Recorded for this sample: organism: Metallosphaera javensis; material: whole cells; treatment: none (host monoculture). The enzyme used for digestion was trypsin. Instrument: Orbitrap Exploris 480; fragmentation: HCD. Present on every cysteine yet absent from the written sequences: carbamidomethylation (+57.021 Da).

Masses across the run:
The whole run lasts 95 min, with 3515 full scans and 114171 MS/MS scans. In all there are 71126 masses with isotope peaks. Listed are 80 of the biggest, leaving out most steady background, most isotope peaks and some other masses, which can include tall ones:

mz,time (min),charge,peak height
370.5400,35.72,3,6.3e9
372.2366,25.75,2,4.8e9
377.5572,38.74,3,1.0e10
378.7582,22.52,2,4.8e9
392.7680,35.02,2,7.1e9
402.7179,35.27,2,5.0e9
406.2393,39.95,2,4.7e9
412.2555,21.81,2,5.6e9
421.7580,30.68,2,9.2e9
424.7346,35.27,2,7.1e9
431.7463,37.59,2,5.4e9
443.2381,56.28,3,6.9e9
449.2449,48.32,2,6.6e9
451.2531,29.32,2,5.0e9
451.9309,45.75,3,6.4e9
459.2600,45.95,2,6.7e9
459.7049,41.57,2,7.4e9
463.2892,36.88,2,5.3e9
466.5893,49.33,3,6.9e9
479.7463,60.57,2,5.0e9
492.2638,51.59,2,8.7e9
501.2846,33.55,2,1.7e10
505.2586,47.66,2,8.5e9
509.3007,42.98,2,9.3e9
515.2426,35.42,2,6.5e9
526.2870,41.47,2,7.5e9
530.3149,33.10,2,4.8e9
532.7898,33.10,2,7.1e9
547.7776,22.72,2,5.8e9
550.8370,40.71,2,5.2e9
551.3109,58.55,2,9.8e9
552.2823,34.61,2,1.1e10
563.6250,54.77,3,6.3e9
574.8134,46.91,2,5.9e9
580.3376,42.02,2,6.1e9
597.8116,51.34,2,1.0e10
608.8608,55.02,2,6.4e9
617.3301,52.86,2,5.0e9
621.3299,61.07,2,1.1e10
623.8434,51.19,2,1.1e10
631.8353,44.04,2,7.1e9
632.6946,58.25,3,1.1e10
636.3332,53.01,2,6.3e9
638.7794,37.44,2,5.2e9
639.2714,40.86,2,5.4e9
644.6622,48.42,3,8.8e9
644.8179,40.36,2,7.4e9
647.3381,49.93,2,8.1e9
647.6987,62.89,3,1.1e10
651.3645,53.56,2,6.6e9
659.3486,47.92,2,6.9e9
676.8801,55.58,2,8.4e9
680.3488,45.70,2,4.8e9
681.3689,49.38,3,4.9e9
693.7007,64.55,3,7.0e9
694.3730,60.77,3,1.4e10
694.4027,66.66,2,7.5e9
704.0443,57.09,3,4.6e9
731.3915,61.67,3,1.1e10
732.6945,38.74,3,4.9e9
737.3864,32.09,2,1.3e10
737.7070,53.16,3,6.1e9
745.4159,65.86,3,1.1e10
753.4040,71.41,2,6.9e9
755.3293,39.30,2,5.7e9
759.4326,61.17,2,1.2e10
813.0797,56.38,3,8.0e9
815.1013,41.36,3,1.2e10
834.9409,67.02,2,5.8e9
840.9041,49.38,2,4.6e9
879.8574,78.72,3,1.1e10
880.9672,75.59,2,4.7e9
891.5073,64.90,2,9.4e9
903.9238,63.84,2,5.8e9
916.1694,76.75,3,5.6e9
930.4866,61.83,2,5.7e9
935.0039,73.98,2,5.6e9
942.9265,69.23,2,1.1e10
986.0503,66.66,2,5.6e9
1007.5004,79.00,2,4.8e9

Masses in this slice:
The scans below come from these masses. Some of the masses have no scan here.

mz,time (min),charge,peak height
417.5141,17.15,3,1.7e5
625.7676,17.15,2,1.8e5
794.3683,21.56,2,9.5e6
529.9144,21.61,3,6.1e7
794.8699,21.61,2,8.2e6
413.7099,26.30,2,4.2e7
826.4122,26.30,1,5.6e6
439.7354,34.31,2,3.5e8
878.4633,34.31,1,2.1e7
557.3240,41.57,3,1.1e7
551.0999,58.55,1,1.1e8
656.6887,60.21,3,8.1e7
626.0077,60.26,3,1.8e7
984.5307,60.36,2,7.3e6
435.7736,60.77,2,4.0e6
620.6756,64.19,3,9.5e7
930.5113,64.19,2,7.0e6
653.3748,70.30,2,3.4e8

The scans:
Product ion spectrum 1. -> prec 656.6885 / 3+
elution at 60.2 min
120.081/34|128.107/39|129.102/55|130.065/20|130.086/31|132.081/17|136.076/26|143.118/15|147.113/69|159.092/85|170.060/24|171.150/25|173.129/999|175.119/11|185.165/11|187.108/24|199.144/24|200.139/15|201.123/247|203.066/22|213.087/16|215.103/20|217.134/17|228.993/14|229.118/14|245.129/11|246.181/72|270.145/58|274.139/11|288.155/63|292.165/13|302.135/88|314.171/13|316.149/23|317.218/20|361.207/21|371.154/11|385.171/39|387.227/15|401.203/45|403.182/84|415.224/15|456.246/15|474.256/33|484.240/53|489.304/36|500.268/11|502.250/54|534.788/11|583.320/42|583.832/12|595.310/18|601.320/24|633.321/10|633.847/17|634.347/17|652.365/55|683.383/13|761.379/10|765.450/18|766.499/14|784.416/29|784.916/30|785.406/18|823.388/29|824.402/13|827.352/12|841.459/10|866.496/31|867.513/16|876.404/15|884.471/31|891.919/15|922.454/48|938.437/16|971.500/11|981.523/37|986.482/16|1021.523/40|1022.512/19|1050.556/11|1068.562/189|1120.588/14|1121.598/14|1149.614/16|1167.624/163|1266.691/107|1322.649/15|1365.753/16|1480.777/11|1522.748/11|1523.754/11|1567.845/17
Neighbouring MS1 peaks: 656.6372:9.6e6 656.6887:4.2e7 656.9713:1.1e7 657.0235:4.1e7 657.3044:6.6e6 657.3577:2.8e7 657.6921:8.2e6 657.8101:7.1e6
Potential peptides:
1) SISLSDVVVSDTIYKDVK | 99%
Annotated peaks: {"147.113": "y(1)", "246.181": "y(2)", "361.207": "y(3)", "489.304": "y(4)", "652.365": "y(5)", "765.450": "y(6)", "866.496": "y(7)", "981.523": "y(8)", "1068.562": "y(9)", "1167.624": "y(10)", "1266.691": "y(11)", "633.847": "y(11)(2+)", "1365.753": "y(12)", "683.383": "y(12)(2+)", "1480.777": "y(13)", "784.416": "y(14)(2+)", "884.471": "y(16)(2+)", "201.123": "b(2)", "288.155": "b(3)", "129.102": "y(1)-H2O", "130.086": "y(1)-NH3", "1050.556": "y(9)-H2O", "1149.614": "y(10)-H2O", "270.145": "b(3)-H2O", "173.129": "a(2)", "171.150": "internal-VV-CO", "187.108": "internal-VS", "199.144": "internal-VV", "203.066": "internal-SD", "215.103": "internal-DV", "292.165": "internal-YK", "302.135": "internal-SDV", "314.171": "internal-DVV", "316.149": "internal-LSD", "401.203": "internal-SDVV", "403.182": "internal-SLSD", "136.076": "imm(Y)", "634.347": "y(11)(2+) 13C", "784.916": "y(14)(2+) 13C"}

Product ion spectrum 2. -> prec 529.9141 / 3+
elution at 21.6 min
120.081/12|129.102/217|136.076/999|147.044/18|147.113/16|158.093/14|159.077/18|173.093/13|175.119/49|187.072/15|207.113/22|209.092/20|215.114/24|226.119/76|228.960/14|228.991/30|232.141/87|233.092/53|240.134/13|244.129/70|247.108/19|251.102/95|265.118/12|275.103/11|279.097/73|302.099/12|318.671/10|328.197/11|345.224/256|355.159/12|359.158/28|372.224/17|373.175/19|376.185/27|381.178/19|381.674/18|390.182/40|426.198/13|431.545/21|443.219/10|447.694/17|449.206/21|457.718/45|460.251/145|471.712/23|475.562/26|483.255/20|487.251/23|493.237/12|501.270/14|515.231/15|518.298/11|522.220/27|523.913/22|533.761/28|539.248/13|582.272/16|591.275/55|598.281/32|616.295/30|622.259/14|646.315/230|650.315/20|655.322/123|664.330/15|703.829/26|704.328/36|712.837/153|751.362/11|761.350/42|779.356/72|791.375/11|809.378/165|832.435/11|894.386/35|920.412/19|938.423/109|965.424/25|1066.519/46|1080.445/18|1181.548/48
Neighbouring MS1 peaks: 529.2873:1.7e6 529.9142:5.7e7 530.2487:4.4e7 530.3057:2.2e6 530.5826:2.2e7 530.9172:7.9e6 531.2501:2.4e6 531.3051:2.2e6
Potential peptides:
1) YDKDKEYDADLGR | 99%
Annotated peaks: {"175.119": "y(1)", "232.141": "y(2)", "345.224": "y(3)", "460.251": "y(4)", "646.315": "y(6)", "809.378": "y(7)", "938.423": "y(8)", "1066.519": "y(9)", "533.761": "y(9)(2+)", "1181.548": "y(10)", "591.275": "y(10)(2+)", "655.322": "y(11)(2+)", "712.837": "y(12)(2+)", "475.562": "y(12)(3+)", "279.097": "b(2)", "522.220": "b(4)", "650.315": "b(5)", "779.356": "b(6)", "390.182": "b(6)(2+)", "471.712": "b(7)(2+)", "622.259": "b(10)(2+)", "158.093": "y(1)-NH3", "215.114": "y(2)-NH3", "328.197": "y(3)-NH3", "791.375": "y(7)-H2O", "920.412": "y(8)-H2O", "582.272": "y(10)-H2O(2+)", "703.829": "y(12)-H2O(2+)", "704.328": "y(12)-NH3(2+)", "761.350": "b(6)-H2O", "381.178": "b(6)-H2O(2+)", "251.102": "a(2)", "751.362": "a(6)", "523.913": "p-H2O(3+)", "159.077": "internal-DA-CO", "187.072": "internal-DA", "244.129": "internal-DK", "302.099": "internal-DAD", "355.159": "internal-DKE-H2O", "359.158": "internal-DKD", "372.224": "internal-KDK", "373.175": "internal-DKE", "487.251": "internal-DKDK", "501.270": "internal-KDKE", "136.076": "imm(Y)"}

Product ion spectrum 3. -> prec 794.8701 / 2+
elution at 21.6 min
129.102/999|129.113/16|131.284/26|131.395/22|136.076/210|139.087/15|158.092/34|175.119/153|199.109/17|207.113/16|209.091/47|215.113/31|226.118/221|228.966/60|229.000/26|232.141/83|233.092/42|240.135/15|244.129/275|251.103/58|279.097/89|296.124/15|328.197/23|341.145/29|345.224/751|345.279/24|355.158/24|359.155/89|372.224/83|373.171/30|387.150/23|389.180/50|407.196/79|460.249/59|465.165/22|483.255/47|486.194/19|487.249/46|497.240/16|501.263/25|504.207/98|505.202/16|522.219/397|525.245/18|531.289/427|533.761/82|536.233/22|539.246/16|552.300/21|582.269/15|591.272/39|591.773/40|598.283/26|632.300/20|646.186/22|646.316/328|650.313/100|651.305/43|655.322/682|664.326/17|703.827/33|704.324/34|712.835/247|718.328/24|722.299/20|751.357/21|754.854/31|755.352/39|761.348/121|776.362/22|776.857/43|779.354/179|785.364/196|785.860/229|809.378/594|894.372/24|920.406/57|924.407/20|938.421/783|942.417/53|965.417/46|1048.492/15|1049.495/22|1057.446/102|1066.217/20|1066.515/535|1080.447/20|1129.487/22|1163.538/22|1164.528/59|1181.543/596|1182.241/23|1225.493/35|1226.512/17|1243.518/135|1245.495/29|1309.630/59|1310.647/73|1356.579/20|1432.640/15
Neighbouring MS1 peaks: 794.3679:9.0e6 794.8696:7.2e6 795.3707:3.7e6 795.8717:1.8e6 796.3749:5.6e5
Potential peptides:
1) YDKDKEYDADLGR with an M+1 precursor | 99%
Annotated peaks: {"175.119": "y(1)", "232.141": "y(2)", "345.224": "y(3)", "460.249": "y(4)", "531.289": "y(5)", "646.316": "y(6)", "809.378": "y(7)", "938.421": "y(8)", "1066.515": "y(9)", "533.761": "y(9)(2+)", "1181.543": "y(10)", "591.272": "y(10)(2+)", "1309.630": "y(11)", "655.322": "y(11)(2+)", "712.835": "y(12)(2+)", "279.097": "b(2)", "407.196": "b(3)", "522.219": "b(4)", "650.313": "b(5)", "779.354": "b(6)", "942.417": "b(7)", "1057.446": "b(8)", "1243.518": "b(10)", "158.092": "y(1)-NH3", "215.113": "y(2)-NH3", "328.197": "y(3)-NH3", "920.406": "y(8)-H2O", "1049.495": "y(9)-NH3", "525.245": "y(9)-NH3(2+)", "1163.538": "y(10)-H2O", "582.269": "y(10)-H2O(2+)", "703.827": "y(12)-H2O(2+)", "704.324": "y(12)-NH3(2+)", "389.180": "b(3)-H2O", "504.207": "b(4)-H2O", "632.300": "b(5)-H2O", "761.348": "b(6)-H2O", "924.407": "b(7)-H2O", "1225.493": "b(10)-H2O", "251.103": "a(2)", "751.357": "a(6)", "785.364": "p-H2O(2+)", "785.860": "p-NH3(2+)", "244.129": "internal-DK", "355.158": "internal-DKE-H2O", "359.155": "internal-DKD", "372.224": "internal-KDK", "373.171": "internal-DKE", "487.249": "internal-DKDK", "501.263": "internal-KDKE", "536.233": "internal-DKEY", "129.113": "imm(R)", "136.076": "imm(Y)", "591.773": "y(10)(2+) 13C"}

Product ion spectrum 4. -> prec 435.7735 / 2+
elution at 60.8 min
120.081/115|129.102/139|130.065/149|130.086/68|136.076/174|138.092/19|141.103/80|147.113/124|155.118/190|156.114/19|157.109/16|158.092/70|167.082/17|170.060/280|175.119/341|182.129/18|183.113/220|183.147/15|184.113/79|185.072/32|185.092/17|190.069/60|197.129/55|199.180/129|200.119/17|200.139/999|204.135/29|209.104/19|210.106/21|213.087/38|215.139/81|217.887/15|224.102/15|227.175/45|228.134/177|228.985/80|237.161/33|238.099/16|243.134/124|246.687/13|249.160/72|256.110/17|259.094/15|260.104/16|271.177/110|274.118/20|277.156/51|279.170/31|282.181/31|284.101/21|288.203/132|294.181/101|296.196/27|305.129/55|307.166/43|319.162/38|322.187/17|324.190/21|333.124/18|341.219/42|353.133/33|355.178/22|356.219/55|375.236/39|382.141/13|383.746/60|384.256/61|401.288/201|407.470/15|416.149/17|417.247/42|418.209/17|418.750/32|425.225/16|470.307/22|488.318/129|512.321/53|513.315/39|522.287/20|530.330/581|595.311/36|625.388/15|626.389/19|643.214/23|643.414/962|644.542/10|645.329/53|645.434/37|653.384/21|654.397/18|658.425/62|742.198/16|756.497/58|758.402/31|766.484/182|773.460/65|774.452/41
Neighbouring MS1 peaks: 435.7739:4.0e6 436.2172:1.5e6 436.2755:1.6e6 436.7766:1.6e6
Potential peptides:
1) QVLLELR | 85%
Annotated peaks: {"175.119": "y(1)", "288.203": "y(2)", "417.247": "y(3)", "530.330": "y(4)", "643.414": "y(5)", "228.134": "b(2)", "341.219": "b(3)", "157.109": "y(1)-H2O", "158.092": "y(1)-NH3", "271.177": "y(2)-NH3", "512.321": "y(4)-H2O", "626.389": "y(5)-NH3", "324.190": "b(3)-NH3", "200.139": "a(2)", "199.180": "internal-LL-CO", "215.139": "internal-LE-CO", "227.175": "internal-LL", "243.134": "internal-LE", "356.219": "internal-LLE"}

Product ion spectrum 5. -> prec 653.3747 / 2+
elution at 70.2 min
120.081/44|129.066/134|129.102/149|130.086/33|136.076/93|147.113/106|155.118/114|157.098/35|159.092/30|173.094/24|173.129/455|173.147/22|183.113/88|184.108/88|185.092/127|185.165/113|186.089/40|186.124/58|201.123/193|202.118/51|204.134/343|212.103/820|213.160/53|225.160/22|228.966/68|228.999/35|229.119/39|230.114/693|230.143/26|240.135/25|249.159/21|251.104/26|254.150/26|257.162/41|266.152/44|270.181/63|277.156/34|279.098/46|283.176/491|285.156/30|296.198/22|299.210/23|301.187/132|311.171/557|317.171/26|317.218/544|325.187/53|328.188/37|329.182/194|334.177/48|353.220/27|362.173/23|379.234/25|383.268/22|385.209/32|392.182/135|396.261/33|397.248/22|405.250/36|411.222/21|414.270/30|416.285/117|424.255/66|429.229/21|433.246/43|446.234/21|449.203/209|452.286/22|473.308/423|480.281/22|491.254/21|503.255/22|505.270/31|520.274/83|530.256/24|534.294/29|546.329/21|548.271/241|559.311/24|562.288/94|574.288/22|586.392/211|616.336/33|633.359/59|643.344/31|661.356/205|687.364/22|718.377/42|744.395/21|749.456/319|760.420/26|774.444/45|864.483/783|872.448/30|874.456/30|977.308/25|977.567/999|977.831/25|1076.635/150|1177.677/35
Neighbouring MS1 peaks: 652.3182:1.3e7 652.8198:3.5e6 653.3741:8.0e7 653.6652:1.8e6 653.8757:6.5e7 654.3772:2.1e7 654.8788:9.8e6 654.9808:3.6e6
Potential peptides:
1) GATVIDYLGVLGK | 99%
Annotated peaks: {"147.113": "y(1)", "204.134": "y(2)", "317.218": "y(3)", "416.285": "y(4)", "473.308": "y(5)", "586.392": "y(6)", "749.456": "y(7)", "864.483": "y(8)", "977.567": "y(9)", "1076.635": "y(10)", "1177.677": "y(11)", "129.066": "b(2)", "230.114": "b(3)", "329.182": "b(4)", "129.102": "y(1)-H2O", "130.086": "y(1)-NH3", "186.124": "y(2)-H2O", "299.210": "y(3)-H2O", "480.281": "y(9)-H2O(2+)", "212.103": "b(3)-H2O", "311.171": "b(4)-H2O", "424.255": "b(5)-H2O", "872.448": "b(9)-H2O", "202.118": "a(3)", "301.187": "a(4)", "157.098": "internal-GV", "173.094": "internal-AT", "173.129": "internal-TV-CO", "183.113": "internal-TV-H2O", "185.165": "internal-VI-CO", "201.123": "internal-TV", "213.160": "internal-VI", "229.119": "internal-ID", "249.159": "internal-YL-CO", "251.104": "internal-DY-CO", "270.181": "internal-LGV", "277.156": "internal-YL", "279.098": "internal-DY", "328.188": "internal-VID", "334.177": "internal-YLG", "383.268": "internal-LGVL", "392.182": "internal-IDY", "433.246": "internal-YLGV", "449.203": "internal-DYLG", "136.076": "imm(Y)"}

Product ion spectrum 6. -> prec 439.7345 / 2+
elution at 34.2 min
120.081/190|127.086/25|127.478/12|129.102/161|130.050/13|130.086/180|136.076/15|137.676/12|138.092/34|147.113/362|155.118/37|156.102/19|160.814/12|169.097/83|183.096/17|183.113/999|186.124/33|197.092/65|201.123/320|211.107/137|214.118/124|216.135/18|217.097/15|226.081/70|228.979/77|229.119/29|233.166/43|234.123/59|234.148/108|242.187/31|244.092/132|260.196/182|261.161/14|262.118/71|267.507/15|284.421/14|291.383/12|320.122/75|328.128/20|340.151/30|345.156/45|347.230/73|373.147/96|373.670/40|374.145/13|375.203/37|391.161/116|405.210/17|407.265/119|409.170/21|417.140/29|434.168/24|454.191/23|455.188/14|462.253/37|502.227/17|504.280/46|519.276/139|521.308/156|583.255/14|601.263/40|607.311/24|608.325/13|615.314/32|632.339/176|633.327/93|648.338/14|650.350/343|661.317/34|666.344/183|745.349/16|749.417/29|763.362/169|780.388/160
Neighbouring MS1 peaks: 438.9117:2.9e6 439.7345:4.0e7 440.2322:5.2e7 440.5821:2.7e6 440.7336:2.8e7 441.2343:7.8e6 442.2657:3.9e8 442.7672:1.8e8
Potential peptides:
1) EVENFIK | 95%
Annotated peaks: {"147.113": "y(1)", "260.196": "y(2)", "407.265": "y(3)", "521.308": "y(4)", "650.350": "y(5)", "749.417": "y(6)", "229.119": "b(2)", "129.102": "y(1)-H2O", "130.086": "y(1)-NH3", "242.187": "y(2)-H2O", "504.280": "y(4)-NH3", "632.339": "y(5)-H2O", "633.327": "y(5)-NH3", "211.107": "b(2)-H2O", "340.151": "b(3)-H2O", "454.191": "b(4)-H2O", "601.263": "b(5)-H2O", "201.123": "a(2)", "375.203": "internal-NFI", "391.161": "internal-ENF", "120.081": "imm(F)"}

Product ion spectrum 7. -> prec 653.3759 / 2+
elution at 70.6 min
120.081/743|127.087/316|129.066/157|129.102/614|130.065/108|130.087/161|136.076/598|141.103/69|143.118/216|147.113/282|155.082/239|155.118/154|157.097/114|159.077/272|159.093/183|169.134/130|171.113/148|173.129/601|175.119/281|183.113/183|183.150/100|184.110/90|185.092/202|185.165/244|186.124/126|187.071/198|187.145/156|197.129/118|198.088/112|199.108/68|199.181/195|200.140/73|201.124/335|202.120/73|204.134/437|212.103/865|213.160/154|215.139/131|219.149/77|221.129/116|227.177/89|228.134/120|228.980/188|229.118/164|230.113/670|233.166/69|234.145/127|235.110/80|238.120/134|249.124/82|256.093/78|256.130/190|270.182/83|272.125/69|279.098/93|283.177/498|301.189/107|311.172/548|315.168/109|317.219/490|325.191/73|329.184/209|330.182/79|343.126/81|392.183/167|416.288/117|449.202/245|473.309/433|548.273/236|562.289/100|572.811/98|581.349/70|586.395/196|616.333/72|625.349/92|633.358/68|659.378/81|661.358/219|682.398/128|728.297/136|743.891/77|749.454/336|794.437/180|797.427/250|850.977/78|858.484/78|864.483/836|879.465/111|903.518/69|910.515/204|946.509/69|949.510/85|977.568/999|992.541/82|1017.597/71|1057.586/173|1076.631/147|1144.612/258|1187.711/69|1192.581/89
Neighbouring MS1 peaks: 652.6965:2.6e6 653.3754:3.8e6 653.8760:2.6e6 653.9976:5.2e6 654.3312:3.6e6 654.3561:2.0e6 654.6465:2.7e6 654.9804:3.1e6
Same precursor as scan 5 and at about the same time. The peaks in common include scan 5's y(3), y(4), y(5), y(6), y(7), y(8), y(9) and y(10).
Potential peptides:
1) GATVIDYLGVLGK | 99%
Annotated peaks: {"147.113": "y(1)", "204.134": "y(2)", "317.219": "y(3)", "416.288": "y(4)", "473.309": "y(5)", "586.395": "y(6)", "749.454": "y(7)", "864.483": "y(8)", "977.568": "y(9)", "1076.631": "y(10)", "129.066": "b(2)", "230.113": "b(3)", "329.184": "b(4)", "129.102": "y(1)-H2O", "130.087": "y(1)-NH3", "186.124": "y(2)-H2O", "212.103": "b(3)-H2O", "311.172": "b(4)-H2O", "202.120": "a(3)", "301.189": "a(4)", "270.182": "internal-LGV", "392.183": "internal-IDY", "449.202": "internal-DYLG", "136.076": "imm(Y)"}
Probable co-eluting peptide: DASSLGDGLSFLDTHAVVR, 3+, precursor 654.00. Ions: y(1) 175.119, b(2) 187.071, y(5) 581.349, y(6) 682.398, y(7) 797.427, y(8) 910.515, y(9) 1057.586, y(10) 1144.612

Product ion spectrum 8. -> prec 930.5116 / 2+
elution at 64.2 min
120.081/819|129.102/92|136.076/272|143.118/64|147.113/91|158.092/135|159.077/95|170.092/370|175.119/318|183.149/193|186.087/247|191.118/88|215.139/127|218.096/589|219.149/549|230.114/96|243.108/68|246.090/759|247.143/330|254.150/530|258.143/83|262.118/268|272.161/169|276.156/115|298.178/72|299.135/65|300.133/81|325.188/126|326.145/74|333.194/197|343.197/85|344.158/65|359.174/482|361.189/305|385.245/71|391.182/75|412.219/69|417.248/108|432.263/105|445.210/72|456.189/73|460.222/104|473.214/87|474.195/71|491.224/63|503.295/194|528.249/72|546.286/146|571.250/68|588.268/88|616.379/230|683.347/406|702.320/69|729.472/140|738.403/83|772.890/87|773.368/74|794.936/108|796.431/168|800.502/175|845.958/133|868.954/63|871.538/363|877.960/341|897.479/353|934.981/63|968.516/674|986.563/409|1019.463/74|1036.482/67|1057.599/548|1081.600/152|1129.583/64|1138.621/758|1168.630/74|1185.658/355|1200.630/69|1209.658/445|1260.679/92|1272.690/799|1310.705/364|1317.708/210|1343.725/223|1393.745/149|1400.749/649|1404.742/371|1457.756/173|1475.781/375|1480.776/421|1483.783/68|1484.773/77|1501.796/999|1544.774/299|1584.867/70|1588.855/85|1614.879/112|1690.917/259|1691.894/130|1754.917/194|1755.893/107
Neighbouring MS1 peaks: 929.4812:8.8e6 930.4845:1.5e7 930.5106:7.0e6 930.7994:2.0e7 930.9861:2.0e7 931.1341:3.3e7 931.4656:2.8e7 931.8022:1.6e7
Potential peptides:
1) GTIIASGGMELAK(me)LIDEK | 25%
2) GTIIASGGME(me)LAKLIDEK | 10%
Too few site-determining ions to place the modification firmly.
Annotated peaks under the best match: {"147.113": "y(1)", "276.156": "y(2)", "391.182": "y(3)", "1260.679": "y(11)", "1317.708": "y(12)", "1404.742": "y(13)", "1475.781": "y(14)", "1588.855": "y(15)", "794.936": "y(15)(2+)", "159.077": "b(2)", "272.161": "b(3)", "385.245": "b(4)", "1584.867": "b(16)", "129.102": "y(1)-H2O", "258.143": "y(2)-H2O", "1185.658": "y(10)-H2O", "1457.756": "y(14)-H2O", "254.150": "b(3)-H2O"}

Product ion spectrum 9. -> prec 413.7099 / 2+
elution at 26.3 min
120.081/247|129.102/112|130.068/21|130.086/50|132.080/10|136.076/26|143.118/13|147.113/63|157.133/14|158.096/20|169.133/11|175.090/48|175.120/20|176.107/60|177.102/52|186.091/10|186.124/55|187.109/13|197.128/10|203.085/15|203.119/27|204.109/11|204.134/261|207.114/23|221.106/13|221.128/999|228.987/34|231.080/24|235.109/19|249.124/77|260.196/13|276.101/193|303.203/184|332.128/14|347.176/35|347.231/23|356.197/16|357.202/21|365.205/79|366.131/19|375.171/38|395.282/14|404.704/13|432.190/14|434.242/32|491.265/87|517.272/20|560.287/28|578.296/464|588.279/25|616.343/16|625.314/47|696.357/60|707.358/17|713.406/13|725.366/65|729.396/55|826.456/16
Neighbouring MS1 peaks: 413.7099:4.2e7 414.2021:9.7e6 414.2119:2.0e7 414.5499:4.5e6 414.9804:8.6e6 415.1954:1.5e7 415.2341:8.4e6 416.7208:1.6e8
Potential peptides:
1) TFSGMVGK | 99%
Annotated peaks: {"147.113": "y(1)", "204.134": "y(2)", "303.203": "y(3)", "434.242": "y(4)", "491.265": "y(5)", "578.296": "y(6)", "725.366": "y(7)", "249.124": "b(2)", "129.102": "y(1)-H2O", "130.086": "y(1)-NH3", "186.124": "y(2)-H2O", "187.109": "y(2)-NH3", "560.287": "y(6)-H2O", "707.358": "y(7)-H2O", "375.171": "b(4)-H2O", "221.128": "a(2)", "404.704": "p-H2O(2+)", "207.114": "internal-FS-CO", "235.109": "internal-FS", "276.101": "internal-SGM", "120.081": "imm(F)"}

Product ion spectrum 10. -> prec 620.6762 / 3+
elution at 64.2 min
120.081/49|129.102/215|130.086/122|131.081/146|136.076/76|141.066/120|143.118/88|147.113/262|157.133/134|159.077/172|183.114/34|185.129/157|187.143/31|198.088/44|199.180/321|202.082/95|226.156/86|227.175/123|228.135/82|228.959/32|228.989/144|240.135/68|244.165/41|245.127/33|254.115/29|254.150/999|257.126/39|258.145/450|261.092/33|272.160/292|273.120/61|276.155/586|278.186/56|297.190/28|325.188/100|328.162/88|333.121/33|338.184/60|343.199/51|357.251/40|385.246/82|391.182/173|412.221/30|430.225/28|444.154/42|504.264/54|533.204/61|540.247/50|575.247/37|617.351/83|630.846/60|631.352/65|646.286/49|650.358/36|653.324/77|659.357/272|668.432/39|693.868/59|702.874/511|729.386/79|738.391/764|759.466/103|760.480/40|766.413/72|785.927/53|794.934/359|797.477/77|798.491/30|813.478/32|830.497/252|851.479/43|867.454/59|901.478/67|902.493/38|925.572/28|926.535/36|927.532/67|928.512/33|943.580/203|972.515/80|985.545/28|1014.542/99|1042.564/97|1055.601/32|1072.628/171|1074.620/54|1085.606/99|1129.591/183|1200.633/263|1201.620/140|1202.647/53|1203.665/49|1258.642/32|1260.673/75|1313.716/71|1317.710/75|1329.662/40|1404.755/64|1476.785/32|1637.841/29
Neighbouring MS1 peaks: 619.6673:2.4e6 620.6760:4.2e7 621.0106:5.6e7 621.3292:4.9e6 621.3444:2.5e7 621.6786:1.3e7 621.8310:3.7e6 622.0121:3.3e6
Potential peptides:
1) GTIIASGGMELAK(me)LIDEK | 90%
Annotated peaks: {"147.113": "y(1)", "276.155": "y(2)", "391.182": "y(3)", "504.264": "y(4)", "617.351": "y(5)", "759.466": "y(6)", "830.497": "y(7)", "943.580": "y(8)", "1072.628": "y(9)", "1203.665": "y(10)", "1260.673": "y(11)", "630.846": "y(11)(2+)", "1317.710": "y(12)", "659.357": "y(12)(2+)", "1404.755": "y(13)", "702.874": "y(13)(2+)", "738.391": "y(14)(2+)", "794.934": "y(15)(2+)", "851.479": "y(16)(2+)", "159.077": "b(2)", "272.160": "b(3)", "385.246": "b(4)", "129.102": "y(1)-H2O", "130.086": "y(1)-NH3", "258.145": "y(2)-H2O", "813.478": "y(7)-NH3", "925.572": "y(8)-H2O", "1055.601": "y(9)-NH3", "650.358": "y(12)-H2O(2+)", "693.868": "y(13)-H2O(2+)", "729.386": "y(14)-H2O(2+)", "785.927": "y(15)-H2O(2+)", "141.066": "b(2)-H2O", "254.150": "b(3)-H2O", "131.081": "a(2)", "244.165": "a(3)", "357.251": "a(4)", "157.133": "internal-IA-CO", "185.129": "internal-IA", "199.180": "internal-II-CO", "202.082": "internal-SGG", "227.175": "internal-II", "261.092": "internal-ME", "273.120": "internal-ASGG", "333.121": "internal-SGGM", "631.352": "y(11)(2+) 13C"}

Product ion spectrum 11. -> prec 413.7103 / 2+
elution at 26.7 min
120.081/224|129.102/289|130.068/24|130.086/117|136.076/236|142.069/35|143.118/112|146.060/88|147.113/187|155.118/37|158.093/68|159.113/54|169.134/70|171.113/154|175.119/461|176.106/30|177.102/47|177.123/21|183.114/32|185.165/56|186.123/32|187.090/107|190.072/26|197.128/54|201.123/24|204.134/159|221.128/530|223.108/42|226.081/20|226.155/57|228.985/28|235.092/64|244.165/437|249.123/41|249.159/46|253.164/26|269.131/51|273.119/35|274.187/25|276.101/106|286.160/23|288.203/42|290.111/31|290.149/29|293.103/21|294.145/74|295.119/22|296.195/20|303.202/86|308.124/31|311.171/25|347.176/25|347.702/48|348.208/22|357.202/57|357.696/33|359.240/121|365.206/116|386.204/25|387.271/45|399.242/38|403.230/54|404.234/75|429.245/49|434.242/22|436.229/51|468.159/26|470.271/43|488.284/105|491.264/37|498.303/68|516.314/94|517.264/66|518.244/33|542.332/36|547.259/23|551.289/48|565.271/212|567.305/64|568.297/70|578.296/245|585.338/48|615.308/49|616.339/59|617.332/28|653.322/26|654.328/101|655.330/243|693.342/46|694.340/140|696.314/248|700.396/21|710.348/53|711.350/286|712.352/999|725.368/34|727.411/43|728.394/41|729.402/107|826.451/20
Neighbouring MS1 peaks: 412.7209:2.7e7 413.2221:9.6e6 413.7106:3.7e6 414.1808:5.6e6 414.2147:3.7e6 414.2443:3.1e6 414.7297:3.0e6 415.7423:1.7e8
Same precursor as scan 9 and at about the same time. Recurring here: that scan's b(2), y(1), y(2), y(3), y(4), y(5), y(6) and y(7).
Potential peptides:
1) TFSGMVGK | 99%
Annotated peaks: {"147.113": "y(1)", "204.134": "y(2)", "303.202": "y(3)", "434.242": "y(4)", "491.264": "y(5)", "578.296": "y(6)", "725.368": "y(7)", "249.123": "b(2)", "129.102": "y(1)-H2O", "130.086": "y(1)-NH3", "186.123": "y(2)-H2O", "221.128": "a(2)", "120.081": "imm(F)"}

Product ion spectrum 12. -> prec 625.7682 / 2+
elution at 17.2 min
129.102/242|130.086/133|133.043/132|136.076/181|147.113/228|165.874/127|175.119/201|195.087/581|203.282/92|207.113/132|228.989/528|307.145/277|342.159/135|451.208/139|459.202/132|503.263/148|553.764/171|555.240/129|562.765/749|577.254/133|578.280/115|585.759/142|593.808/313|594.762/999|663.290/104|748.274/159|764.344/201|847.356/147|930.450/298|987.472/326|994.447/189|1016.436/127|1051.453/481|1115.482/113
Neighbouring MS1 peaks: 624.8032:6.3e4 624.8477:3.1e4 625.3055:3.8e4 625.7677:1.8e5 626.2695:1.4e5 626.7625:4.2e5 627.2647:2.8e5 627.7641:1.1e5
Potential peptides:
1) YADHTCPVCK | 99%
Annotated peaks: {"147.113": "y(1)", "307.145": "y(2)", "503.263": "y(4)", "663.290": "y(5)", "764.344": "y(6)", "451.208": "y(7)(2+)", "1016.436": "y(8)", "748.274": "b(6)", "129.102": "y(1)-H2O", "130.086": "y(1)-NH3", "207.113": "a(2)", "133.043": "imm(C(cam))", "136.076": "imm(Y)"}

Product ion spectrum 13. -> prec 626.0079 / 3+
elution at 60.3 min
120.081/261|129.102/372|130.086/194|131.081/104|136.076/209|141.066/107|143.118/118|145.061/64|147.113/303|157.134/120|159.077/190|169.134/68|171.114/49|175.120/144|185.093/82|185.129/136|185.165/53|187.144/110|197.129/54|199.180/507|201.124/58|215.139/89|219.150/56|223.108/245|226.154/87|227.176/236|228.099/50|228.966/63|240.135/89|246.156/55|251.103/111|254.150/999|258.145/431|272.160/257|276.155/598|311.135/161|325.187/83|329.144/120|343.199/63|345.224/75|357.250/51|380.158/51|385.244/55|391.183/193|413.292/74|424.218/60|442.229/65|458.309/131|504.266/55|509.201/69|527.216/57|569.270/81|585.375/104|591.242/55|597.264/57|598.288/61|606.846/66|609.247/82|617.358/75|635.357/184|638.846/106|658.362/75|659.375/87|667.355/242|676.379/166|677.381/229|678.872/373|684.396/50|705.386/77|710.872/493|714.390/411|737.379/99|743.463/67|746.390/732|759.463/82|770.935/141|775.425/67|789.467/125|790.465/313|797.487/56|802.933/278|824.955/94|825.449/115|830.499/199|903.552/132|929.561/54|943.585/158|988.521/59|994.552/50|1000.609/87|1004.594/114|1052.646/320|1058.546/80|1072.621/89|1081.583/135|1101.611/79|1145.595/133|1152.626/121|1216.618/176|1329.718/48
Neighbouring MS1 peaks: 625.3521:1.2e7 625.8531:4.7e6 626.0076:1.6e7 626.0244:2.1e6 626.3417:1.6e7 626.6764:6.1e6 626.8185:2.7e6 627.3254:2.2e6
Against scan 10, the neutral mass is about 16.00 Da heavier. Shared peaks include that scan's y(1), y(2), y(3), y(4), y(6), y(7), y(8) and y(9). Moved by the same mass, divided by the ion's charge: scan 10's y(11)(2+) to 638.846, y(12)(2+) to 667.355, y(13)(2+) to 710.872, y(14)(2+) to 746.390, y(15)(2+) to 802.933.
Potential peptides:
1) GTIIASGGM(ox)ELAK(me)LIDEK | 90%
Annotated peaks: {"147.113": "y(1)", "276.155": "y(2)", "391.183": "y(3)", "504.266": "y(4)", "759.463": "y(6)", "830.499": "y(7)", "943.585": "y(8)", "1072.621": "y(9)", "638.846": "y(11)(2+)", "667.355": "y(12)(2+)", "710.872": "y(13)(2+)", "746.390": "y(14)(2+)", "802.933": "y(15)(2+)", "159.077": "b(2)", "272.160": "b(3)", "385.244": "b(4)", "129.102": "y(1)-H2O", "130.086": "y(1)-NH3", "258.145": "y(2)-H2O", "606.846": "y(11)-CH4SO(2+)", "635.357": "y(12)-CH4SO(2+)", "678.872": "y(13)-CH4SO(2+)", "714.390": "y(14)-CH4SO(2+)", "737.379": "y(14)-H2O(2+)", "770.935": "y(15)-CH4SO(2+)", "141.066": "b(2)-H2O", "254.150": "b(3)-H2O", "131.081": "a(2)", "357.250": "a(4)"}

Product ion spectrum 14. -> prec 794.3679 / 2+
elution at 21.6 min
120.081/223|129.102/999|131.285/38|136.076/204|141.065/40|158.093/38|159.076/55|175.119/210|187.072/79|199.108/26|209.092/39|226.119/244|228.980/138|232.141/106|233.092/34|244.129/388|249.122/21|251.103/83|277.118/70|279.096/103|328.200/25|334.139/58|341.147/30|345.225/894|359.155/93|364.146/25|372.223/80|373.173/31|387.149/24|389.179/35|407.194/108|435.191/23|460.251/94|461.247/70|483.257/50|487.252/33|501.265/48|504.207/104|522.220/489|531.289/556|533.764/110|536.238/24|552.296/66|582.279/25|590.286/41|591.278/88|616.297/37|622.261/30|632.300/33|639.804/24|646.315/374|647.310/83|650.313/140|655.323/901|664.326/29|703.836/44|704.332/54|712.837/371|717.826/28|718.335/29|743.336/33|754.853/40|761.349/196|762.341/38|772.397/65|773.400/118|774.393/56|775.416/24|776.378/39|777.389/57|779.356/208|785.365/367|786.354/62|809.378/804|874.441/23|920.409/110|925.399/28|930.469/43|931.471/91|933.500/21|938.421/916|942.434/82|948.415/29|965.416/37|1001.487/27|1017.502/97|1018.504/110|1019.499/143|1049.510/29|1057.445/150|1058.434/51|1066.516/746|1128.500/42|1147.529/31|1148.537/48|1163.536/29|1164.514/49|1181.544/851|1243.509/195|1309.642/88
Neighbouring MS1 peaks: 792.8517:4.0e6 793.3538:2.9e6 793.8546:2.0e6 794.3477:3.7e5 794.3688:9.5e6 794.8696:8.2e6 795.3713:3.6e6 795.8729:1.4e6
The same neutral mass as scan 2, at another charge and at about the same time. The peaks in common include scan 2's y(7), y(8), y(9), y(9)(2+), y(10), y(10)(2+), y(11)(2+) and y(12)(2+).
Potential peptides:
1) YDKDKEYDADLGR | 99%
Annotated peaks: {"175.119": "y(1)", "232.141": "y(2)", "345.225": "y(3)", "460.251": "y(4)", "531.289": "y(5)", "646.315": "y(6)", "809.378": "y(7)", "938.421": "y(8)", "1066.516": "y(9)", "533.764": "y(9)(2+)", "1181.544": "y(10)", "591.278": "y(10)(2+)", "1309.642": "y(11)", "655.323": "y(11)(2+)", "712.837": "y(12)(2+)", "279.096": "b(2)", "407.194": "b(3)", "522.220": "b(4)", "650.313": "b(5)", "779.356": "b(6)", "1057.445": "b(8)", "1243.509": "b(10)", "622.261": "b(10)(2+)", "158.093": "y(1)-NH3", "328.200": "y(3)-NH3", "920.409": "y(8)-H2O", "1163.536": "y(10)-H2O", "1164.514": "y(10)-NH3", "703.836": "y(12)-H2O(2+)", "704.332": "y(12)-NH3(2+)", "389.179": "b(3)-H2O", "504.207": "b(4)-H2O", "632.300": "b(5)-H2O", "761.349": "b(6)-H2O", "925.399": "b(7)-NH3", "251.103": "a(2)", "785.365": "p-H2O(2+)", "159.076": "internal-DA-CO", "187.072": "internal-DA", "244.129": "internal-DK", "359.155": "internal-DKD", "372.223": "internal-KDK", "373.173": "internal-DKE", "487.252": "internal-DKDK", "501.265": "internal-KDKE", "536.238": "internal-DKEY", "136.076": "imm(Y)"}

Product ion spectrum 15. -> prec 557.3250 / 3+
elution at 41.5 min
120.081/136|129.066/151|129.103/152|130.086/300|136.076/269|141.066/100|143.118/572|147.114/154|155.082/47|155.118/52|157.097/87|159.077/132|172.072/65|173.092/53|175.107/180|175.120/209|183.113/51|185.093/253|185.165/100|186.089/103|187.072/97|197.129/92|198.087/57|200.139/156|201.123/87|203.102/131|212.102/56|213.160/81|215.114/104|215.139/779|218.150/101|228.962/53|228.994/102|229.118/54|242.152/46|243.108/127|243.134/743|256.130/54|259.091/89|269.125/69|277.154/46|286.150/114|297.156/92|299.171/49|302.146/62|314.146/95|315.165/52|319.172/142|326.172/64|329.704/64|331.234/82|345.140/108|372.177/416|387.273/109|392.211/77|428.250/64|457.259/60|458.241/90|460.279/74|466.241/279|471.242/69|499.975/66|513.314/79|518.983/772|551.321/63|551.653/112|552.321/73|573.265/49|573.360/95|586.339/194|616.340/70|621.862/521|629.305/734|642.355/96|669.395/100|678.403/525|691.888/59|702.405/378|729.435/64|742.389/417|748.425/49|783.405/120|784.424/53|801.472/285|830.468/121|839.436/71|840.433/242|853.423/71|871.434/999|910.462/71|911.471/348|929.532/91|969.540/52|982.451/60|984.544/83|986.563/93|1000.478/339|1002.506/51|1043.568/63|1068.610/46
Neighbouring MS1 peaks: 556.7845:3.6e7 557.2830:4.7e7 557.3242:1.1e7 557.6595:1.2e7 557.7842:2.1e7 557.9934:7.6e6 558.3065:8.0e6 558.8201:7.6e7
Potential peptides: no reliable match

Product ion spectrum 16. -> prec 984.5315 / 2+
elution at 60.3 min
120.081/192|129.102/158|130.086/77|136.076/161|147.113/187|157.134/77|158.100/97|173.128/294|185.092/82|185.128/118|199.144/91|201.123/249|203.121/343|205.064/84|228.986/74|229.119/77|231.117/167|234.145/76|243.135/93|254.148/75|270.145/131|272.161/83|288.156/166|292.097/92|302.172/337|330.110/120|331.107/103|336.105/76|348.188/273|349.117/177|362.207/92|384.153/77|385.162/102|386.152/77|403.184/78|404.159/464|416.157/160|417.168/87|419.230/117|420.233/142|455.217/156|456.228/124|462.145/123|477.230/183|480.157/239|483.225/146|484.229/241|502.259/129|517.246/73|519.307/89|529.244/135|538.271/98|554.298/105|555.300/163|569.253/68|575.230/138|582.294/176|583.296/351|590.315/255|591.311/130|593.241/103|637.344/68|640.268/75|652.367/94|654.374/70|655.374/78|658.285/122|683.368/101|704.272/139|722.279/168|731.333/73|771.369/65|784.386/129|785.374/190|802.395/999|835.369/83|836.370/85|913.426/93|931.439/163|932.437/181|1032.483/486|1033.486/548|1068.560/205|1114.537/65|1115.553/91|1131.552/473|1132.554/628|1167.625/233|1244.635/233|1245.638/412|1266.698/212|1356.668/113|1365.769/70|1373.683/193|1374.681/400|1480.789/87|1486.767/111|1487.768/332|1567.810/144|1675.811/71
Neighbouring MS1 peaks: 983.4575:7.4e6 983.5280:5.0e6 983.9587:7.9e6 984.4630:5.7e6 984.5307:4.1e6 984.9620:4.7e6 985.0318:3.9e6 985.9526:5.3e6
Same neutral mass as scan 1, in a different charge state and at about the same time. Shared peaks include scan 1's b(3), y(1), y(5), y(9), y(10), y(11), y(12) and y(13).
Potential peptides:
1) SISLSDVVVSDTIYKDVK | 90%
Annotated peaks: {"147.113": "y(1)", "652.367": "y(5)", "1068.560": "y(9)", "1167.625": "y(10)", "1266.698": "y(11)", "1365.769": "y(12)", "1480.789": "y(13)", "1567.810": "y(14)", "201.123": "b(2)", "288.156": "b(3)", "129.102": "y(1)-H2O", "130.086": "y(1)-NH3", "270.145": "b(3)-H2O", "173.128": "a(2)", "136.076": "imm(Y)"}
Probable co-eluting peptide: SGM(ox)GMLEIVTEPDLENSK, 2+, precursor 983.46. Ions: y(2) 234.145, b(3) 292.097, y(3) 348.188, b(4) 349.117, y(4) 477.230, b(5) 480.157, y(5) 590.315, b(6) 593.241, y(7) 802.395, b(8) 835.369, y(8) 931.439, y(9) 1032.483, y(10) 1131.552, y(11) 1244.635, y(12) 1373.683, y(13) 1486.767

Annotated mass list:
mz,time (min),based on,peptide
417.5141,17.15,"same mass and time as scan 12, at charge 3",YADHTCPVCK
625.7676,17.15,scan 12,YADHTCPVCK
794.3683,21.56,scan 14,YDKDKEYDADLGR
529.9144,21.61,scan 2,YDKDKEYDADLGR
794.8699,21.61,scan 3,YDKDKEYDADLGR with an M+1 precursor
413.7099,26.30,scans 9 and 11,TFSGMVGK
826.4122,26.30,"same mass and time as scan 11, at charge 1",TFSGMVGK
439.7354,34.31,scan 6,EVENFIK
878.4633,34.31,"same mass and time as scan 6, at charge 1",EVENFIK
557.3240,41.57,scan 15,unassigned
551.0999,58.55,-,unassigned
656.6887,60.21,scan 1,SISLSDVVVSDTIYKDVK
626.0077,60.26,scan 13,GTIIASGGM(ox)ELAK(me)LIDEK
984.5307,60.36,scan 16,SISLSDVVVSDTIYKDVK
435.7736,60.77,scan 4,QVLLELR
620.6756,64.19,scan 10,GTIIASGGMELAK(me)LIDEK
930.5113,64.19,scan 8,GTIIASGGMELAK(me)LIDEK (only a guess)
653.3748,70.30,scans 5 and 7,GATVIDYLGVLGK